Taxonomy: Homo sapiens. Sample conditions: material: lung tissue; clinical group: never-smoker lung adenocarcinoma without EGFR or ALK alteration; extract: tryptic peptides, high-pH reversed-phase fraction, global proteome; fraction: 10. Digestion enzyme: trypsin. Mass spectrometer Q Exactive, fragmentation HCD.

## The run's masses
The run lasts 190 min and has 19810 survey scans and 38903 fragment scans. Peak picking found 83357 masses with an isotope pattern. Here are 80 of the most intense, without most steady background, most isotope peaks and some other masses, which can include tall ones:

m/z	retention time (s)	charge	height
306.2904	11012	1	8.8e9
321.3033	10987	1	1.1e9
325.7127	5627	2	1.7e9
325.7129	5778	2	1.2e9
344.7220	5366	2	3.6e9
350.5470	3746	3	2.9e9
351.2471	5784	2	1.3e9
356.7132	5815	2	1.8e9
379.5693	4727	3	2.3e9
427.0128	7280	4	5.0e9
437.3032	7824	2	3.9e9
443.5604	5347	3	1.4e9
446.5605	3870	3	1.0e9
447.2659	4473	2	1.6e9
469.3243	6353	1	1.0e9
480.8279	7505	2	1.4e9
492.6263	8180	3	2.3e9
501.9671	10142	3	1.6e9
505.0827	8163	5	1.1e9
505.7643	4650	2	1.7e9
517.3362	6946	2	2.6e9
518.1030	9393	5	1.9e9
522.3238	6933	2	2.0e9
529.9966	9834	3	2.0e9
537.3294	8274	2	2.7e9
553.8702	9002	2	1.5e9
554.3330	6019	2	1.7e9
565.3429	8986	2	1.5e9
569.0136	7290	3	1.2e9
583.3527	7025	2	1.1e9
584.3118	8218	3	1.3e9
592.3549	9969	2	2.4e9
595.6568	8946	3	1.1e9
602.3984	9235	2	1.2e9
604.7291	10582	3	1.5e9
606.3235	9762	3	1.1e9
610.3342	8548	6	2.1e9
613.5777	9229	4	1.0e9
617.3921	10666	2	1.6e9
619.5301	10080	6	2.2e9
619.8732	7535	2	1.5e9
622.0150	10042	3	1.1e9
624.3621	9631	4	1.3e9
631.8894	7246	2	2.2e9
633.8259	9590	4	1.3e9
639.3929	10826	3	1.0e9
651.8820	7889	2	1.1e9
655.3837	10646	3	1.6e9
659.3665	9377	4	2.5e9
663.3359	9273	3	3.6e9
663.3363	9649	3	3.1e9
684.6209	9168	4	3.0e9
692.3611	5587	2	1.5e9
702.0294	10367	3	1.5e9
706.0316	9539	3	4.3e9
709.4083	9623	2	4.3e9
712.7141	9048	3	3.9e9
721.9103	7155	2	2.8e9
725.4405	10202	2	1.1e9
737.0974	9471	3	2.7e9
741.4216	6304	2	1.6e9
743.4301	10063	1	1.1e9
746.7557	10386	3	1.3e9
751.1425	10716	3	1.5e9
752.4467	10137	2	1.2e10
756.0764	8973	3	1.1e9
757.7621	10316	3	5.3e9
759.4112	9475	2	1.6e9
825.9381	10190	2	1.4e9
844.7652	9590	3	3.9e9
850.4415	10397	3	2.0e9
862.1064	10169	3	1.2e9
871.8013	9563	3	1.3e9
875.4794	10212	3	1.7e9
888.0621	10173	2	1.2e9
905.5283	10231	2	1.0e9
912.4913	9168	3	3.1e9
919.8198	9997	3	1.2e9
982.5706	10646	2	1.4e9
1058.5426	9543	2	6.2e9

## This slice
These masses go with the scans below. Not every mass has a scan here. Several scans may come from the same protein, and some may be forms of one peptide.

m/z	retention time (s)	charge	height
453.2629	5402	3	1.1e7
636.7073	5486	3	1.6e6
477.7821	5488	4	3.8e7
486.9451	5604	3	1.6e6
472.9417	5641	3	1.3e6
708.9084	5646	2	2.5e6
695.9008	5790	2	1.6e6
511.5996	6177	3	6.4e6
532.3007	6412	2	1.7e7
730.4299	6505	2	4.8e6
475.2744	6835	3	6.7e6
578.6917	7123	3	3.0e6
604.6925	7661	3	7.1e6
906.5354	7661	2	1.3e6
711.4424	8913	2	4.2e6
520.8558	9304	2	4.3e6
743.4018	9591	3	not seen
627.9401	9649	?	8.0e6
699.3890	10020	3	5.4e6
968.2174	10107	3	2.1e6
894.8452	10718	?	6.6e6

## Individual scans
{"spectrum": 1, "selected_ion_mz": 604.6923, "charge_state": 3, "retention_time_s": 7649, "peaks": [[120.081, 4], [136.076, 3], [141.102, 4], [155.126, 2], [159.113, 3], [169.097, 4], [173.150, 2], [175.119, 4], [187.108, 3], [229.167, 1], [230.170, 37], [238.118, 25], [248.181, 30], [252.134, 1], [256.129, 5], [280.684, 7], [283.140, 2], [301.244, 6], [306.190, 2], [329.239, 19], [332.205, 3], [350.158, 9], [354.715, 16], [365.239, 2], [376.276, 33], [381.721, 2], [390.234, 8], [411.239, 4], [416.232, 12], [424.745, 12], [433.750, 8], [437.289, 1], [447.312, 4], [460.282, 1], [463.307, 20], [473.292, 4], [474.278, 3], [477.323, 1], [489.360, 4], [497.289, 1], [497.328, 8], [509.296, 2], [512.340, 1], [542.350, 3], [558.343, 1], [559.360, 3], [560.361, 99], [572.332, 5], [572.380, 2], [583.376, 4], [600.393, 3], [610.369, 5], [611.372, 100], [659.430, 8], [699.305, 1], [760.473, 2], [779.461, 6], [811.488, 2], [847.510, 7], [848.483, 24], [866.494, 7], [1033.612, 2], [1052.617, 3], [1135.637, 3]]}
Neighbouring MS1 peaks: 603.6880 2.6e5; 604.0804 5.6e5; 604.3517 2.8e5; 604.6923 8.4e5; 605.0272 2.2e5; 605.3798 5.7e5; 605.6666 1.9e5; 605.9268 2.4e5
Peptide call: [TMT6plex]-VPANPASVSTVPSK[TMT6plex]
Est. probability: 99%
Not ruled out: none in contention
Protein: Mitochondrial antiviral-signaling protein (MAVS, Q7Z434)
Peak assignments:
141.102  internal PA-CO
159.113  internal SV-CO
169.097  internal PA
187.108  internal SV
230.170  intact tag
238.118  internal PAS-H2O
256.129  internal PAS
280.684  y3 2+
283.140  internal PAN
301.244  a1
329.239  b1
376.276  y1
463.307  y2
497.328  b3
542.350  y3-H2O
560.361  y3
583.376  a4
611.372  b4
659.430  y4
760.473  y5
779.461  b6
847.510  y6
848.483  b7-H2O
866.494  b7
1033.612  y8
1135.637  b10-H2O

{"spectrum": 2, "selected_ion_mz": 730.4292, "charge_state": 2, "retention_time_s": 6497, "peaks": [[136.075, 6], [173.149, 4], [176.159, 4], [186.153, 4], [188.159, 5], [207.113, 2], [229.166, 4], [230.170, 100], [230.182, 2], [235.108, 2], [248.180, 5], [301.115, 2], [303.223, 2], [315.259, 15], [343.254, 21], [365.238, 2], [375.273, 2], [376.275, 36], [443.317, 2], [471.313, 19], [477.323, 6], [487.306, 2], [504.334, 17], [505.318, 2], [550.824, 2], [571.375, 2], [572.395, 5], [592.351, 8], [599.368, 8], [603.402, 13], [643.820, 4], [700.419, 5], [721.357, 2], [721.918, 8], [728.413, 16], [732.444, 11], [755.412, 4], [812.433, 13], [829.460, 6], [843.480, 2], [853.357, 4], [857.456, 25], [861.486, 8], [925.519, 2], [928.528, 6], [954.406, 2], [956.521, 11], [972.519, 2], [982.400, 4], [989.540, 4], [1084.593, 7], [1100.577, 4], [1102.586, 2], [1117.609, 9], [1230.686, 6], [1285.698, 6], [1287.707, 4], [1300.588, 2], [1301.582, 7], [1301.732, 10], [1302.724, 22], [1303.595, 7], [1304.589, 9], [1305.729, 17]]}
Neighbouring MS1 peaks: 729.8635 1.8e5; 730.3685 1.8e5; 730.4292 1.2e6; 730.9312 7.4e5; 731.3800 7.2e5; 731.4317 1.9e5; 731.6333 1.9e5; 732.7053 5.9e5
Peptide call: [TMT6plex]-LQQEEVQK[TMT6plex]
Est. probability: 99%
Not ruled out: none in contention
Protein: Kinectin (KTN1, Q86UP2)
Peak assignments:
230.170  intact tag
315.259  a1
343.254  b1
376.275  y1
443.317  a2
471.313  b2
487.306  y2-NH3
504.334  y2
571.375  a3
599.368  b3
603.402  y3
700.419  a4
721.918  p-NH3 2+
728.413  b4
732.444  y4
829.460  a5
843.480  y5-H2O
857.456  b5
861.486  y5
928.528  a6
956.521  b6
972.519  y6-NH3
989.540  y6
1100.577  y7-NH3
1117.609  y7

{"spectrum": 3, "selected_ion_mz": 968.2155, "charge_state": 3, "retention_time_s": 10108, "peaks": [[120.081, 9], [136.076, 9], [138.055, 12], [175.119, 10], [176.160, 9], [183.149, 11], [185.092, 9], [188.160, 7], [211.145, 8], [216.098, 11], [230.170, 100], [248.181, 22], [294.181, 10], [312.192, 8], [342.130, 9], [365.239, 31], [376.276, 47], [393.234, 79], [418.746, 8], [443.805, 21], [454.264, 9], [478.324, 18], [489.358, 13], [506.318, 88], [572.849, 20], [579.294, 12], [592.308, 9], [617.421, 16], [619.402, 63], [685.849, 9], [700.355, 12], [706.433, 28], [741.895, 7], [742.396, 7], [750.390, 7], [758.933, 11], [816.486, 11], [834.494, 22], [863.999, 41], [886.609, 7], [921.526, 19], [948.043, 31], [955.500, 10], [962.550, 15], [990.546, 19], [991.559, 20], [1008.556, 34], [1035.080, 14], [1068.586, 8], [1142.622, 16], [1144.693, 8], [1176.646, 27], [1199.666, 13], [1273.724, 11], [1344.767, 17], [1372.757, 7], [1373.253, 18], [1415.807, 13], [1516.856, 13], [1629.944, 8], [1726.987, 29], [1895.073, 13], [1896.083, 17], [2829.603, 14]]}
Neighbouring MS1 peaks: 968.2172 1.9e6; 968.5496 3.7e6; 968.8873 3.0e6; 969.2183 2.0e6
Peptide call: [TMT6plex]-YLLSQSSPAPLTAAEEELRQIK[TMT6plex]
Est. probability: 99%
Not ruled out: none in contention
Protein: Twinfilin-1 (TWF1, Q12792)
Peak assignments:
136.076  immonium Y
183.149  internal PL-CO
185.092  internal SP
211.145  internal PL
216.098  internal SQ
230.170  intact tag
294.181  internal PLT-H2O
312.192  internal PLT
365.239  a1
376.276  y1
393.234  b1
443.805  y5 2+
454.264  internal PLTAA
478.324  a2
489.358  y2
506.318  b2
572.849  y7 2+
617.421  y3
619.402  b3
706.433  b4
758.933  y11 2+
816.486  b5-H2O
834.494  b5
863.999  y13 2+
886.609  y5
921.526  b6
948.043  y15 2+
990.546  b7-H2O
991.559  y16 2+
1008.556  b7
1035.080  y17 2+
1142.622  y19 2+
1144.693  y7
1176.646  b9
1344.767  y9
1415.807  y10
1516.856  y11
1629.944  y12
1726.987  y13
1895.073  y15
1896.083  y15 13C

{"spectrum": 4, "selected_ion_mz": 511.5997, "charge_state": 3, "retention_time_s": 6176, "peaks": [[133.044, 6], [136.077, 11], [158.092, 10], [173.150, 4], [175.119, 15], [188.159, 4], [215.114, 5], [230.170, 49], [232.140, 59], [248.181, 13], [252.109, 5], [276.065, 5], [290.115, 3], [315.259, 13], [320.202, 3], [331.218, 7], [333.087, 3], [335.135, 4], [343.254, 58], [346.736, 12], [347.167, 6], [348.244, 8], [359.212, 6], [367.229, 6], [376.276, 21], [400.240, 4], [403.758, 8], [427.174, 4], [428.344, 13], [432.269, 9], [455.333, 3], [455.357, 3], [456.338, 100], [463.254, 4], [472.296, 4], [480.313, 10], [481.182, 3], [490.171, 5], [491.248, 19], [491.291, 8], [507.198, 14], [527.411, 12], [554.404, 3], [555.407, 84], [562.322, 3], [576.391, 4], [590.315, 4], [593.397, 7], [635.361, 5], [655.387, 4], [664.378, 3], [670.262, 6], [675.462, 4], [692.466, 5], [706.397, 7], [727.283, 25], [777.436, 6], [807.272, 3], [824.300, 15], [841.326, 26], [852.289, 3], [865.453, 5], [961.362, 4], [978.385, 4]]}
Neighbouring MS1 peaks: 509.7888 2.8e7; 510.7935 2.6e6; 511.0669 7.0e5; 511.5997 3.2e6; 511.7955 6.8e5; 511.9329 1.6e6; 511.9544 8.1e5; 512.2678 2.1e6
Peptide call: [TMT6plex]-LIVHNGYC[Carbamidomethyl]DGR
Est. probability: 99%
Not ruled out: none in contention
Protein: Retinol-binding protein 4 (RBP4, P02753)
Peak assignments:
133.044  immonium C(cam)
136.077  immonium Y
158.092  y1-NH3
175.119  y1
215.114  y2-NH3
230.170  intact tag
232.140  y2
252.109  internal HN
276.065  internal C[Carbamidomethyl]D
315.259  a1
333.087  internal C[Carbamidomethyl]DG
335.135  internal NGY
343.254  b1
346.736  b4 2+
347.167  y3
403.758  b5 2+
428.344  a2
432.269  b6 2+
456.338  b2
481.182  y8-NH3 2+
490.171  y4-NH3
507.198  y4
527.411  a3
555.407  b3
670.262  y5
692.466  b4
727.283  y6
824.300  y7-NH3
841.326  y7
961.362  y8-NH3
978.385  y8

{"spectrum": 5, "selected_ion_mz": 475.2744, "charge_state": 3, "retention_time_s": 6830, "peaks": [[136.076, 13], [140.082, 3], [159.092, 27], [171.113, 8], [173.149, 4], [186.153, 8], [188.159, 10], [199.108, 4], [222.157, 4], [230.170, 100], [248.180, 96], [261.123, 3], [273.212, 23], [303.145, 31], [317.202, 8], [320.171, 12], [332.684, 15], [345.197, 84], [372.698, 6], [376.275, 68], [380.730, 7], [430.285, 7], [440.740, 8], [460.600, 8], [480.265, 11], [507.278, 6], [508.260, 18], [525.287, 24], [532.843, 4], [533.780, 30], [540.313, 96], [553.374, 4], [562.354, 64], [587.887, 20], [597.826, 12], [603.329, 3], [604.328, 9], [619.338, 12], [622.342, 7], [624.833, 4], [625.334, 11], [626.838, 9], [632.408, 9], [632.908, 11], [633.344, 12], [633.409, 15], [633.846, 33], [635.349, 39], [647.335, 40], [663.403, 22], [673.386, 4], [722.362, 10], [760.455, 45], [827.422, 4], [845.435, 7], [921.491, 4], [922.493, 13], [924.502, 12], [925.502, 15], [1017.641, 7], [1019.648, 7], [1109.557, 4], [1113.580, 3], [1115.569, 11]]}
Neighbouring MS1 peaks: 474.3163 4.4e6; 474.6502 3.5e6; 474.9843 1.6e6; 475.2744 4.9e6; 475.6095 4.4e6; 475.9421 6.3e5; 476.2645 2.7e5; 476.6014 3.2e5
Peptide call: [TMT6plex]-DYRPTWK[TMT6plex]
Est. probability: 99%
Not ruled out: none in contention
Protein: Lysosomal alpha-mannosidase (MAN2B1, O00754)
Peak assignments:
136.076  immonium Y
159.092  immonium W
171.113  internal PT-CO
199.108  internal PT
230.170  intact tag
317.202  a1
320.171  internal YR
332.684  b3 2+
345.197  b1
372.698  b4-NH3 2+
376.275  y1
380.730  y4 2+
480.265  a2
508.260  b2
540.313  y6 2+
562.354  y2
647.335  b3-NH3
663.403  y3
760.455  y4
845.435  b5-NH3

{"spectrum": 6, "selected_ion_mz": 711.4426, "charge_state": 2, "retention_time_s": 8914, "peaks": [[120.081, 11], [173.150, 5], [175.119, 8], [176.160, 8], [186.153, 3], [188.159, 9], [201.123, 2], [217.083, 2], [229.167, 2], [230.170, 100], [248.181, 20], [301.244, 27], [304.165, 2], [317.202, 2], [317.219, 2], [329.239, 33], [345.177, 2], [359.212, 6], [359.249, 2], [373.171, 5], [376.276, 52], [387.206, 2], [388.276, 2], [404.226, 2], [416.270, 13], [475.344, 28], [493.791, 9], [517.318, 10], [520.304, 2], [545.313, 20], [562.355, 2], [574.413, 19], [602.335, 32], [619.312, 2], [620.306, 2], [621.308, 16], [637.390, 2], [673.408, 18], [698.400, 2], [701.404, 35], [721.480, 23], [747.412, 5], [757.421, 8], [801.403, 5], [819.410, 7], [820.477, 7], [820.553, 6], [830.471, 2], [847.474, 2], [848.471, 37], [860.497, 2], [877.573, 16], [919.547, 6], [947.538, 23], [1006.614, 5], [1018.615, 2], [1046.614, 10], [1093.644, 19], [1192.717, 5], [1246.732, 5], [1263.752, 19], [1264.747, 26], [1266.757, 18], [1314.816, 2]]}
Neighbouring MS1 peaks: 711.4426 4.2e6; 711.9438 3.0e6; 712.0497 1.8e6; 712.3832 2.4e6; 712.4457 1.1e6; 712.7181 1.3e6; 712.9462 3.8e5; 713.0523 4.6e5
Peptide call: [TMT6plex]-VSEGVFVVK[TMT6plex]
Est. probability: 99%
Not ruled out: none in contention
Protein: Lysosomal alpha-mannosidase (MAN2B1, O00754)
Peak assignments:
120.081  immonium F
217.083  internal SE
230.170  intact tag
301.244  a1
304.165  internal GVF
329.239  b1
359.249  y1-NH3
373.171  internal SEGV
376.276  y1
388.276  a2
416.270  b2
475.344  y2
517.318  a3
545.313  b3
574.413  y3
602.335  b4
673.408  a5
701.404  b5
721.480  y4
820.477  a6
820.553  y5
848.471  b6
877.573  y6
919.547  a7
947.538  b7
1006.614  y7
1018.615  a8
1046.614  b8
1093.644  y8

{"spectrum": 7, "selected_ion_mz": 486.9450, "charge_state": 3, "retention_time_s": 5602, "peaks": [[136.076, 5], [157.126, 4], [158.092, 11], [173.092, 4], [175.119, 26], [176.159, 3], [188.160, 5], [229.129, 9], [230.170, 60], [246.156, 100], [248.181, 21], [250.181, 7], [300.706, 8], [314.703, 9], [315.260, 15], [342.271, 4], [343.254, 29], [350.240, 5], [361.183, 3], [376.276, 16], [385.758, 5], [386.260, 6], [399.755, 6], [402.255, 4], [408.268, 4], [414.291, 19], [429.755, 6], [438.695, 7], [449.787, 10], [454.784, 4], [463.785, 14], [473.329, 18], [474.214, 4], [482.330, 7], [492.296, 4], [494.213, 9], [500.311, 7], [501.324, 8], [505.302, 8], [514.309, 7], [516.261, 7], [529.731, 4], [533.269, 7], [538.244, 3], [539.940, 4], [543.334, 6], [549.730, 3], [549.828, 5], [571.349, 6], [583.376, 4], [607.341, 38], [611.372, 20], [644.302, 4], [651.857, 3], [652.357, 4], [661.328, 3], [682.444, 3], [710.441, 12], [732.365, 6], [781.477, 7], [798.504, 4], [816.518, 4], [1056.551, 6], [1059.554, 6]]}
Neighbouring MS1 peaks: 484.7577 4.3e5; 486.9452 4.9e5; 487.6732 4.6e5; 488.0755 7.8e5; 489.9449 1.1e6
Peptide call: [TMT6plex]-IREVAQTADAR
Est. probability: 99%
Not ruled out: none in contention
Protein: 1-phosphatidylinositol 4,5-bisphosphate phosphodiesterase gamma-1 (PLCG1, P19174)
Peak assignments:
158.092  y1-NH3
173.092  internal TA
175.119  y1
229.129  y2-NH3
230.170  intact tag
246.156  y2
250.181  b2 2+
314.703  b3 2+
315.260  a1
343.254  b1
361.183  y3
399.755  b5 2+
454.784  b6-H2O 2+
463.785  b6 2+
482.330  b2-NH3
505.302  b7-H2O 2+
514.309  b7 2+
533.269  y5
549.828  b8 2+
607.341  b9 2+
611.372  b3-NH3
644.302  y6-NH3
661.328  y6
710.441  b4-NH3
732.365  y7
781.477  b5-NH3
798.504  b5

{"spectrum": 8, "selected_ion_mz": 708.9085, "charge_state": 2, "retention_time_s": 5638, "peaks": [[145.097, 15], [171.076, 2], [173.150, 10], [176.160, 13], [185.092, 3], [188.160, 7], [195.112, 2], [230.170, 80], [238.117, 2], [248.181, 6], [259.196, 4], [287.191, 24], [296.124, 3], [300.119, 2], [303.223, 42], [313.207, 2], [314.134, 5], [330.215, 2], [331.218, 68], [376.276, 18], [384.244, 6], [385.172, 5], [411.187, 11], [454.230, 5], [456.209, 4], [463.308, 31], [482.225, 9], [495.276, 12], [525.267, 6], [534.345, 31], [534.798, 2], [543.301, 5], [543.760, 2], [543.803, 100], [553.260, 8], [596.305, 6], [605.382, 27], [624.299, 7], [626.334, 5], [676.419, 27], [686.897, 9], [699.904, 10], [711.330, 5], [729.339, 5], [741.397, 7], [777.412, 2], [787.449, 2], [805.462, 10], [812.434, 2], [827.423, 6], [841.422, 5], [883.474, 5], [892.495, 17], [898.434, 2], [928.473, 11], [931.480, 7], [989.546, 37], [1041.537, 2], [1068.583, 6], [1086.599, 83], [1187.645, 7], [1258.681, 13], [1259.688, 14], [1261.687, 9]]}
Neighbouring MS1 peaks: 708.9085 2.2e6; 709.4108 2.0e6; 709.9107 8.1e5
Peptide call: [TMT6plex]-TPPSEAAASK[TMT6plex]
Est. probability: 99%
Not ruled out: none in contention
Protein: Kinectin (KTN1, Q86UP2)
Peak assignments:
185.092  internal PS
195.112  internal PP
230.170  intact tag
296.124  internal PSE-H2O
303.223  a1
314.134  internal PSE
331.218  b1
376.276  y1
385.172  internal PSEA
411.187  internal PPSE
456.209  internal PSEAA
463.308  y2
482.225  internal PPSEA
495.276  y8 2+
534.345  y3
534.798  y9-H2O 2+
543.803  y9 2+
553.260  internal PPSEAA
605.382  y4
676.419  y5
699.904  p-H2O 2+
741.397  b5
787.449  y6-H2O
805.462  y6
812.434  b6
883.474  b7
892.495  y7
989.546  y8
1041.537  b9
1068.583  y9-H2O
1086.599  y9

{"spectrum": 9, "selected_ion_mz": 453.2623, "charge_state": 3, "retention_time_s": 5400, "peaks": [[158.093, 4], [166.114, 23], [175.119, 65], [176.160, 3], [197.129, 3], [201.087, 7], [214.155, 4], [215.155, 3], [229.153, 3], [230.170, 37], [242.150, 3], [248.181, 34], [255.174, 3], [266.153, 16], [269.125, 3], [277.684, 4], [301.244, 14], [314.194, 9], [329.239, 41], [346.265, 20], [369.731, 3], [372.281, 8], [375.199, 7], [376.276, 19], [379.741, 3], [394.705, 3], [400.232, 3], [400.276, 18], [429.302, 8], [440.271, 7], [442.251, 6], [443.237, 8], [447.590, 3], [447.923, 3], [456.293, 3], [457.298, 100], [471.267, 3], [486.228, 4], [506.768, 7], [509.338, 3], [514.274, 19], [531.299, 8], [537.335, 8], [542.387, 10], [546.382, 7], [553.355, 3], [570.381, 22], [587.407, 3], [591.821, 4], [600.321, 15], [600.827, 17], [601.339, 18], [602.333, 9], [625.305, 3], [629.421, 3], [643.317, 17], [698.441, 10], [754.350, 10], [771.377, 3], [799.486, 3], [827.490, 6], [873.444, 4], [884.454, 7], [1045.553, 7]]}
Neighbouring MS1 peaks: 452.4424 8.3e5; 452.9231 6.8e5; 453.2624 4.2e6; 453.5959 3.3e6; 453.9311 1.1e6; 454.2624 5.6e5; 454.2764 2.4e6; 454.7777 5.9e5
Peptide call: [TMT6plex]-VQLQEAERR
Est. probability: 99%
Not ruled out: none in contention
Protein: Kinectin (KTN1, Q86UP2)
Peak assignments:
158.093  y1-NH3
166.114  y2 2+
175.119  y1
201.087  internal EA
214.155  internal QL-CO
230.170  intact tag
242.150  internal QL
266.153  y4 2+
301.244  a1
314.194  y2-NH3
329.239  b1
394.705  y6 2+
429.302  a2
440.271  b2-NH3
442.251  y3-H2O
443.237  y3-NH3
447.590  p-NH3 3+
447.923  p-NH3 3+ 13C
457.298  b2
486.228  internal EAER
506.768  y8-NH3 2+
514.274  y4-NH3
531.299  y4
542.387  a3
553.355  b3-NH3
570.381  b3
643.317  y5-NH3
698.441  b4
771.377  y6-NH3
799.486  a5
827.490  b5
884.454  y7-NH3

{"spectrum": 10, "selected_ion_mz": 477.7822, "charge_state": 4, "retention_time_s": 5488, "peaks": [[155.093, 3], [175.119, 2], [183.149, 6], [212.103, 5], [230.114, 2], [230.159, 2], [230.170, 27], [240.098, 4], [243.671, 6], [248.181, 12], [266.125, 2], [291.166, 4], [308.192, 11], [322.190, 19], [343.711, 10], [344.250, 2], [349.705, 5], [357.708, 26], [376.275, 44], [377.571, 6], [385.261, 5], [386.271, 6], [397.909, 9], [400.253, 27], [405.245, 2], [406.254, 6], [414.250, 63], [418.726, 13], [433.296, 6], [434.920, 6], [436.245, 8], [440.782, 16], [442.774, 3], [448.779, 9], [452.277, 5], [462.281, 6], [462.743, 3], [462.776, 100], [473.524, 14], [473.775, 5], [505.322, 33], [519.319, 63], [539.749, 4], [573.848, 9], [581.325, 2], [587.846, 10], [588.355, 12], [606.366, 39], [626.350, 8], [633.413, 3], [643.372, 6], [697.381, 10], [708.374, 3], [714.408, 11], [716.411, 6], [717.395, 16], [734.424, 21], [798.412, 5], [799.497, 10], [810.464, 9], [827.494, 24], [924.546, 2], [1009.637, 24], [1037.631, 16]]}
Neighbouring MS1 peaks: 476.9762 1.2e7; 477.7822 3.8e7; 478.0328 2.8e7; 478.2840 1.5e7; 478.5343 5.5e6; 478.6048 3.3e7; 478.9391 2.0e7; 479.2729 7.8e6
Peptide call: [TMT6plex]-RQEALPLHQETK[TMT6plex]
Est. probability: 95%
Not ruled out: none in contention
Protein: Kinectin (KTN1, Q86UP2)
Peak assignments:
230.159  y2-H2O 2+
230.170  intact tag
266.125  internal HQ
291.166  y5 3+
322.190  b3 2+
357.708  b4 2+
376.275  y1
386.271  b1
405.245  b5-H2O 2+
414.250  b5 2+
434.920  b9 3+
436.245  y5 2+
462.776  b6 2+
473.524  p-NH3 4+
473.775  p-NH3 4+ 13C
519.319  b7 2+
587.846  b8 2+
588.355  y3-H2O
606.366  y3
626.350  b3-NH3
643.372  b3
697.381  b4-NH3
714.408  b4
716.411  y4-H2O
717.395  y4-NH3
734.424  y4
799.497  a5
810.464  b5-NH3
827.494  b5
924.546  b6
1009.637  a7
1037.631  b7

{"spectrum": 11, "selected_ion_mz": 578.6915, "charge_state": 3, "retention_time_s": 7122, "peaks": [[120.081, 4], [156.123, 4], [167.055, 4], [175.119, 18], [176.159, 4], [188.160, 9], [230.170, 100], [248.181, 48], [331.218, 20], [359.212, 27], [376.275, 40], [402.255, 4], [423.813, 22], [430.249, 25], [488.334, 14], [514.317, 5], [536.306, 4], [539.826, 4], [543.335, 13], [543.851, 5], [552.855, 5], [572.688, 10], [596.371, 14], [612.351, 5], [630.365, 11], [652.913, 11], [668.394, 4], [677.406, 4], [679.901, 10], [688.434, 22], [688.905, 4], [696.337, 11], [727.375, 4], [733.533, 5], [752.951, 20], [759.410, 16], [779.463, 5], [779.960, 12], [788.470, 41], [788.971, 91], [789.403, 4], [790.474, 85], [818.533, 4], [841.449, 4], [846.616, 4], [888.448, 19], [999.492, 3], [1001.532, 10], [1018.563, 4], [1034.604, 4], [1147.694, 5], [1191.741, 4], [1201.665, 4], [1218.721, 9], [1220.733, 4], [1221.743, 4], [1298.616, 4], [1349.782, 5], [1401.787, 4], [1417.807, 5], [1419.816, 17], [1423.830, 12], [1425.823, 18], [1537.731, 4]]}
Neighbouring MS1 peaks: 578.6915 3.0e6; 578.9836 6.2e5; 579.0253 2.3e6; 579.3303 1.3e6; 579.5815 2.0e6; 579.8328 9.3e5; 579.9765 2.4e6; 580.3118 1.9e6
Peptide call: [TMT6plex]-EALSEEIK[TMT6plex]K[TMT6plex]
Est. probability: 99%
Not ruled out: none in contention
Protein: Guanylate kinase (GUK1, Q16774)
Peak assignments:
230.170  intact tag
331.218  a1
359.212  b1
376.275  y1
402.255  a2
423.813  y3 2+
430.249  b2
488.334  y4 2+
543.335  b3
543.851  y5-H2O 2+
552.855  y5 2+
572.688  p-H2O 3+
596.371  y6 2+
612.351  b4-H2O
630.365  b4
652.913  y7 2+
679.901  b8 2+
688.434  y8 2+
733.533  y2
759.410  b5
846.616  y3
888.448  b6
1001.532  b7
1191.741  y6

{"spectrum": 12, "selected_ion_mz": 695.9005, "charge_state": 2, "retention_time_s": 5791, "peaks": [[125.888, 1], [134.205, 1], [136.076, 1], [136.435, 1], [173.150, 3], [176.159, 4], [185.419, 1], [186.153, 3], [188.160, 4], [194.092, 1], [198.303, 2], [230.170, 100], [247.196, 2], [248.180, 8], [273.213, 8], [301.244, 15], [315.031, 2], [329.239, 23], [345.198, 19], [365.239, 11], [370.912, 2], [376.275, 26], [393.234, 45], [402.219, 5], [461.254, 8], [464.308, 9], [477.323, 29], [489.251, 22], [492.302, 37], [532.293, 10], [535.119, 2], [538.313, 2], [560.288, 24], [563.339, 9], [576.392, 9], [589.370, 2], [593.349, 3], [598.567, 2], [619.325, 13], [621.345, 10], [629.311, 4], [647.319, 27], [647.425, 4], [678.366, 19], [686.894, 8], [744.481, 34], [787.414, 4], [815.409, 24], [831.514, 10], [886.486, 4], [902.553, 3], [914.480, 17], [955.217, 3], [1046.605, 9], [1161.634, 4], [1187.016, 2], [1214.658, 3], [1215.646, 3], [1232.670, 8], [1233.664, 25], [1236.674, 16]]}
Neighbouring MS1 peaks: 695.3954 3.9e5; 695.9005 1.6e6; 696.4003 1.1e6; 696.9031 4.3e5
Peptide call: [TMT6plex]-DGSASPAVTK[TMT6plex]
Est. probability: 99%
Not ruled out: none in contention
Protein: Intermembrane lipid transfer protein VPS13A (VPS13A, Q96RL7)
Peak assignments:
230.170  intact tag
345.198  b1
376.275  y1
402.219  b2
461.254  a3
477.323  y2
489.251  b3
532.293  a4
560.288  b4
576.392  y3
619.325  a5
629.311  b5-H2O
647.319  b5
647.425  y4
686.894  p-H2O 2+
744.481  y5
787.414  a7
815.409  b7
831.514  y6
886.486  a8
902.553  y7
914.480  b8
1046.605  y9

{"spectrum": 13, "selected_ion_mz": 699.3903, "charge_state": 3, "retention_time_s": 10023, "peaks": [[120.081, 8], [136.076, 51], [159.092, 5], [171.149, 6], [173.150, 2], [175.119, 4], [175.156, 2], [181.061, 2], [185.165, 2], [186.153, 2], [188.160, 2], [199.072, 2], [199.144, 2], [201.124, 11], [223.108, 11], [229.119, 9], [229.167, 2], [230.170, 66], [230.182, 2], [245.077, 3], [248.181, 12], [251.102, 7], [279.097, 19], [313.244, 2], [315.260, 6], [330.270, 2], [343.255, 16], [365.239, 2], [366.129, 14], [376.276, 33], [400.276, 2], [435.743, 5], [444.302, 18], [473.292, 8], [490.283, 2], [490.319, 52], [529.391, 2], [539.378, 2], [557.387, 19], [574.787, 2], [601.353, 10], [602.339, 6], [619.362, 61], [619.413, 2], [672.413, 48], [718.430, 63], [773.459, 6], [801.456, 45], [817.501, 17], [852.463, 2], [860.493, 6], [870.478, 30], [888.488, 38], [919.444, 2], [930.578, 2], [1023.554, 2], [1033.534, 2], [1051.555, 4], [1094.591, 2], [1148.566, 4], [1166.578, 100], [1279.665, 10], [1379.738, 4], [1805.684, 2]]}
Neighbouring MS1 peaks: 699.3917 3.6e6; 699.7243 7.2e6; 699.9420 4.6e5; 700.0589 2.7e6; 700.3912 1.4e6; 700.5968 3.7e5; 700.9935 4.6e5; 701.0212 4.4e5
Peptide call: [TMT6plex]-LTLDESYDLVVENK[TMT6plex]
Est. probability: 99%
Not ruled out: none in contention
Protein: SEC23-interacting protein (SEC23IP, Q9Y6Y8)
Peak assignments:
136.076  immonium Y
171.149  internal VV-CO
199.144  internal VV
201.124  internal LD-CO
223.108  internal SY-CO
229.119  internal LD
230.170  intact tag
245.077  internal DE
251.102  internal SY
279.097  internal YD
315.260  a1
343.255  b1
366.129  internal SYD
376.276  y1
444.302  b2
473.292  y2-NH3
490.319  y2
529.391  a3
539.378  b3-H2O
557.387  b3
601.353  y3-H2O
602.339  y3-NH3
619.362  y3
672.413  b4
718.430  y4
773.459  a5
801.456  b5
817.501  y5
860.493  a6
870.478  b6-H2O
888.488  b6
930.578  y6
1023.554  a7
1033.534  b7-H2O
1051.555  b7
1148.566  b8-H2O
1166.578  b8
1279.665  b9

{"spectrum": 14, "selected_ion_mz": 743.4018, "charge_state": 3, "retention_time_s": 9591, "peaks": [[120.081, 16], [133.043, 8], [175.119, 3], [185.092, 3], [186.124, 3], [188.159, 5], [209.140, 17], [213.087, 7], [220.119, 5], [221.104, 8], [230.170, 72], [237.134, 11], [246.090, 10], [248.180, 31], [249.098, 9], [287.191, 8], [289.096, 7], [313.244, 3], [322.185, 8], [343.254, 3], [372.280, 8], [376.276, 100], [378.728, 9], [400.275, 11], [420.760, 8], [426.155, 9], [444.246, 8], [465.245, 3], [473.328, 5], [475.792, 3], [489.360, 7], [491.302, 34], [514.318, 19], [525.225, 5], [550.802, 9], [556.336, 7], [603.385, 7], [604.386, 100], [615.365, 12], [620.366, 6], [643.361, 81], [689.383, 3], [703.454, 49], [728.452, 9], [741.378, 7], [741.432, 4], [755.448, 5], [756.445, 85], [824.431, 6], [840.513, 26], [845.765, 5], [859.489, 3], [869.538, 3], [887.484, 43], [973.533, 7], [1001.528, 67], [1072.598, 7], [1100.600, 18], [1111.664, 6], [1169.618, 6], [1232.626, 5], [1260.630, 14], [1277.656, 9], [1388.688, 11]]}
Peptide call: [TMT6plex]-GLNELMNVC[Carbamidomethyl]QHVLDK[TMT6plex]
Est. probability: 99%
Not ruled out: none in contention
Protein: DNA-directed RNA polymerases I and III subunit RPAC2 (POLR1D, P0DPB6)
Peak assignments:
133.043  immonium C(cam)
209.140  internal HV-CO
230.170  intact tag
237.134  internal HV
246.090  internal MN
287.191  b1
289.096  internal C[Carbamidomethyl]Q
372.280  a2
376.276  y1
400.275  b2
420.760  y5 2+
426.155  internal C[Carbamidomethyl]QH
465.245  internal HVLD
491.302  y2
514.318  b3
525.225  internal VC[Carbamidomethyl]QH
604.386  y3
615.365  a4
643.361  b4
703.454  y4
728.452  a5
756.445  b5
840.513  y5
859.489  a6
887.484  b6
973.533  a7
1001.528  b7
1072.598  a8
1100.600  b8
1232.626  a9
1260.630  b9
1388.688  b10

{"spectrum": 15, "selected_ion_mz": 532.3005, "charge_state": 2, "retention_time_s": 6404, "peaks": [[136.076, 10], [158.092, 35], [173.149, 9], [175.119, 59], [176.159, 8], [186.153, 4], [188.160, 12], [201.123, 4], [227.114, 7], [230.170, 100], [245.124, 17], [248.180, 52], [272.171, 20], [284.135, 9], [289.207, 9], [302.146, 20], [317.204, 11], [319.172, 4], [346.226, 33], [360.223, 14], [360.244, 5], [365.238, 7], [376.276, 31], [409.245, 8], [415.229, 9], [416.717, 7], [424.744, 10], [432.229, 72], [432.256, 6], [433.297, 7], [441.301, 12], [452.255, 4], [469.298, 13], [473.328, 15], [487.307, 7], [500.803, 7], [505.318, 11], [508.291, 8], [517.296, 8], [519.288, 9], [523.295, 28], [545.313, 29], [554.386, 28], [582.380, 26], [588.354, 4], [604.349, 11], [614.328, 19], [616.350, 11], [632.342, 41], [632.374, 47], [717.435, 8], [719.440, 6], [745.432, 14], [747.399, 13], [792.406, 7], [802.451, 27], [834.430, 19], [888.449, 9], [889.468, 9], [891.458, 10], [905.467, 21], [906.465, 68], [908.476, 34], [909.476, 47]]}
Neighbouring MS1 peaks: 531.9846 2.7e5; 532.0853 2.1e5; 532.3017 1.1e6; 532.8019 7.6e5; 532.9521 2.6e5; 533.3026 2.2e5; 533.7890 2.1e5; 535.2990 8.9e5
Peptide call: [TMT6plex]-SDLSLGSR
Est. probability: 99%
Not ruled out: none in contention
Protein: Isoform 2 of Sorting nexin-18 (SNX18, Q96RF0-2) (or a close relative)
Peak assignments:
158.092  y1-NH3
175.119  y1
230.170  intact tag
245.124  y2-NH3
289.207  a1
302.146  y3-NH3
317.204  b1
319.172  y3
415.229  y4-NH3
432.229  b2
432.256  y4
519.288  y5
523.295  p-H2O 2+
545.313  b3
604.349  a4
632.342  b4
632.374  y6
717.435  a5
745.432  b5
747.399  y7
802.451  b6

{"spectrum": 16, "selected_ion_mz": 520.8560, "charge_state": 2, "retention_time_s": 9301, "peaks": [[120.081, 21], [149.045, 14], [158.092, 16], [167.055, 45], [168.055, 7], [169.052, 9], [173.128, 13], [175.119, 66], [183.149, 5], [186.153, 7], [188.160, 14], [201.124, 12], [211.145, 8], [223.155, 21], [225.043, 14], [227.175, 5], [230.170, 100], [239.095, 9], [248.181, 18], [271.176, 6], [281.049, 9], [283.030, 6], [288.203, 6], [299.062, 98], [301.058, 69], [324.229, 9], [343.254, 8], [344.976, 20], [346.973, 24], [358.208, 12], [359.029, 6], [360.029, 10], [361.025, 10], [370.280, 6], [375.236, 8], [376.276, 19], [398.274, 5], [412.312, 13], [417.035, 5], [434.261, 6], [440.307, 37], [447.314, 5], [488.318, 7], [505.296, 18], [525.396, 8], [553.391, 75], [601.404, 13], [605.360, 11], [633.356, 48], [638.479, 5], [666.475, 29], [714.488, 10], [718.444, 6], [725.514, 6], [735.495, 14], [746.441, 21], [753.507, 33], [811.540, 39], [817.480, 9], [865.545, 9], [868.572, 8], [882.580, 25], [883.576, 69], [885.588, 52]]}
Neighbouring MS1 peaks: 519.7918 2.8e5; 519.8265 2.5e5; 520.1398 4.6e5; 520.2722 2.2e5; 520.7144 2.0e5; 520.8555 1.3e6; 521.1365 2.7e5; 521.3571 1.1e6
Peptide call: [TMT6plex]-LPLISLR
Est. probability: 45%
Not ruled out: [TMT6plex]-IPLLSIR [45%]; [TMT6plex]-LPLLSLR [5%]
The I/L forms fit the peaks equally well.
Protein: Intermembrane lipid transfer protein VPS13A (VPS13A, Q96RL7) (or a close relative)
Peak assignments, taking the likeliest candidate:
158.092  y1-NH3
175.119  y1
230.170  intact tag
271.176  y2-NH3
288.203  y2
324.229  internal PLI
343.254  b1
358.208  y3-NH3
375.236  y3
412.312  a2
440.307  b2
488.318  y4
525.396  a3
553.391  b3
601.404  y5
638.479  a4
666.475  b4
725.514  a5
735.495  b5-H2O
753.507  b5

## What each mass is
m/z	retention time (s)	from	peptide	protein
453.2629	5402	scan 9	[TMT6plex]-VQLQEAERR	KTN1
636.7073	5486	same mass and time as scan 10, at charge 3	[TMT6plex]-RQEALPLHQETK[TMT6plex]	KTN1
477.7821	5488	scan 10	[TMT6plex]-RQEALPLHQETK[TMT6plex]	KTN1
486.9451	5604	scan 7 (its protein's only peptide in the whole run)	[TMT6plex]-IREVAQTADAR	PLCG1 (rests on one peptide)
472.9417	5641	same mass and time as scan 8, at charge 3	[TMT6plex]-TPPSEAAASK[TMT6plex]	KTN1
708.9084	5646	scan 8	[TMT6plex]-TPPSEAAASK[TMT6plex]	KTN1
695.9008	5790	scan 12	[TMT6plex]-DGSASPAVTK[TMT6plex]	VPS13A
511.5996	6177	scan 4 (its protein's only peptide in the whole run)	[TMT6plex]-LIVHNGYC[Carbamidomethyl]DGR	RBP4 (rests on one peptide)
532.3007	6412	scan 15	[TMT6plex]-SDLSLGSR	SNX18 (or a close relative)
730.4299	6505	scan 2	[TMT6plex]-LQQEEVQK[TMT6plex]	KTN1
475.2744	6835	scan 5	[TMT6plex]-DYRPTWK[TMT6plex]	MAN2B1
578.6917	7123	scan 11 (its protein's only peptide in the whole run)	[TMT6plex]-EALSEEIK[TMT6plex]K[TMT6plex]	GUK1 (rests on one peptide)
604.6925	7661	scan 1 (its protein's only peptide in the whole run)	[TMT6plex]-VPANPASVSTVPSK[TMT6plex]	MAVS (rests on one peptide)
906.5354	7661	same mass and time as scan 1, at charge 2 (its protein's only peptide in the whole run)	[TMT6plex]-VPANPASVSTVPSK[TMT6plex]	MAVS (rests on one peptide)
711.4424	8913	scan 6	[TMT6plex]-VSEGVFVVK[TMT6plex]	MAN2B1
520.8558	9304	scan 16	[TMT6plex]-LPLISLR (I or L uncertain)	VPS13A (or a close relative)
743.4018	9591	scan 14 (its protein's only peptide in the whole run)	[TMT6plex]-GLNELMNVC[Carbamidomethyl]QHVLDK[TMT6plex]	POLR1D (rests on one peptide)
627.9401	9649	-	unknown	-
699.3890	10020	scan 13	[TMT6plex]-LTLDESYDLVVENK[TMT6plex]	SEC23IP
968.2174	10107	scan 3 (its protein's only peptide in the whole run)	[TMT6plex]-YLLSQSSPAPLTAAEEELRQIK[TMT6plex]	TWF1 (rests on one peptide)
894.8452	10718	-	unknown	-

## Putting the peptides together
- Scans 2, 8, 9 and 10: 4 peptides of Kinectin (KTN1, Q86UP2). These scans cover residues 153-162, 190-201, 469-476 and 488-496 of its 1357 residues.
- Scans 5 and 6: 2 peptides of Lysosomal alpha-mannosidase (MAN2B1, O00754). These scans cover residues 530-538 and 758-764 of its 1011 residues.
- Scans 12 and 16: 2 peptides of Intermembrane lipid transfer protein VPS13A (VPS13A, Q96RL7). These scans cover residues 770-776 and 1344-1353 of its 3174 residues. 1 of the peptides could also come from a close relative.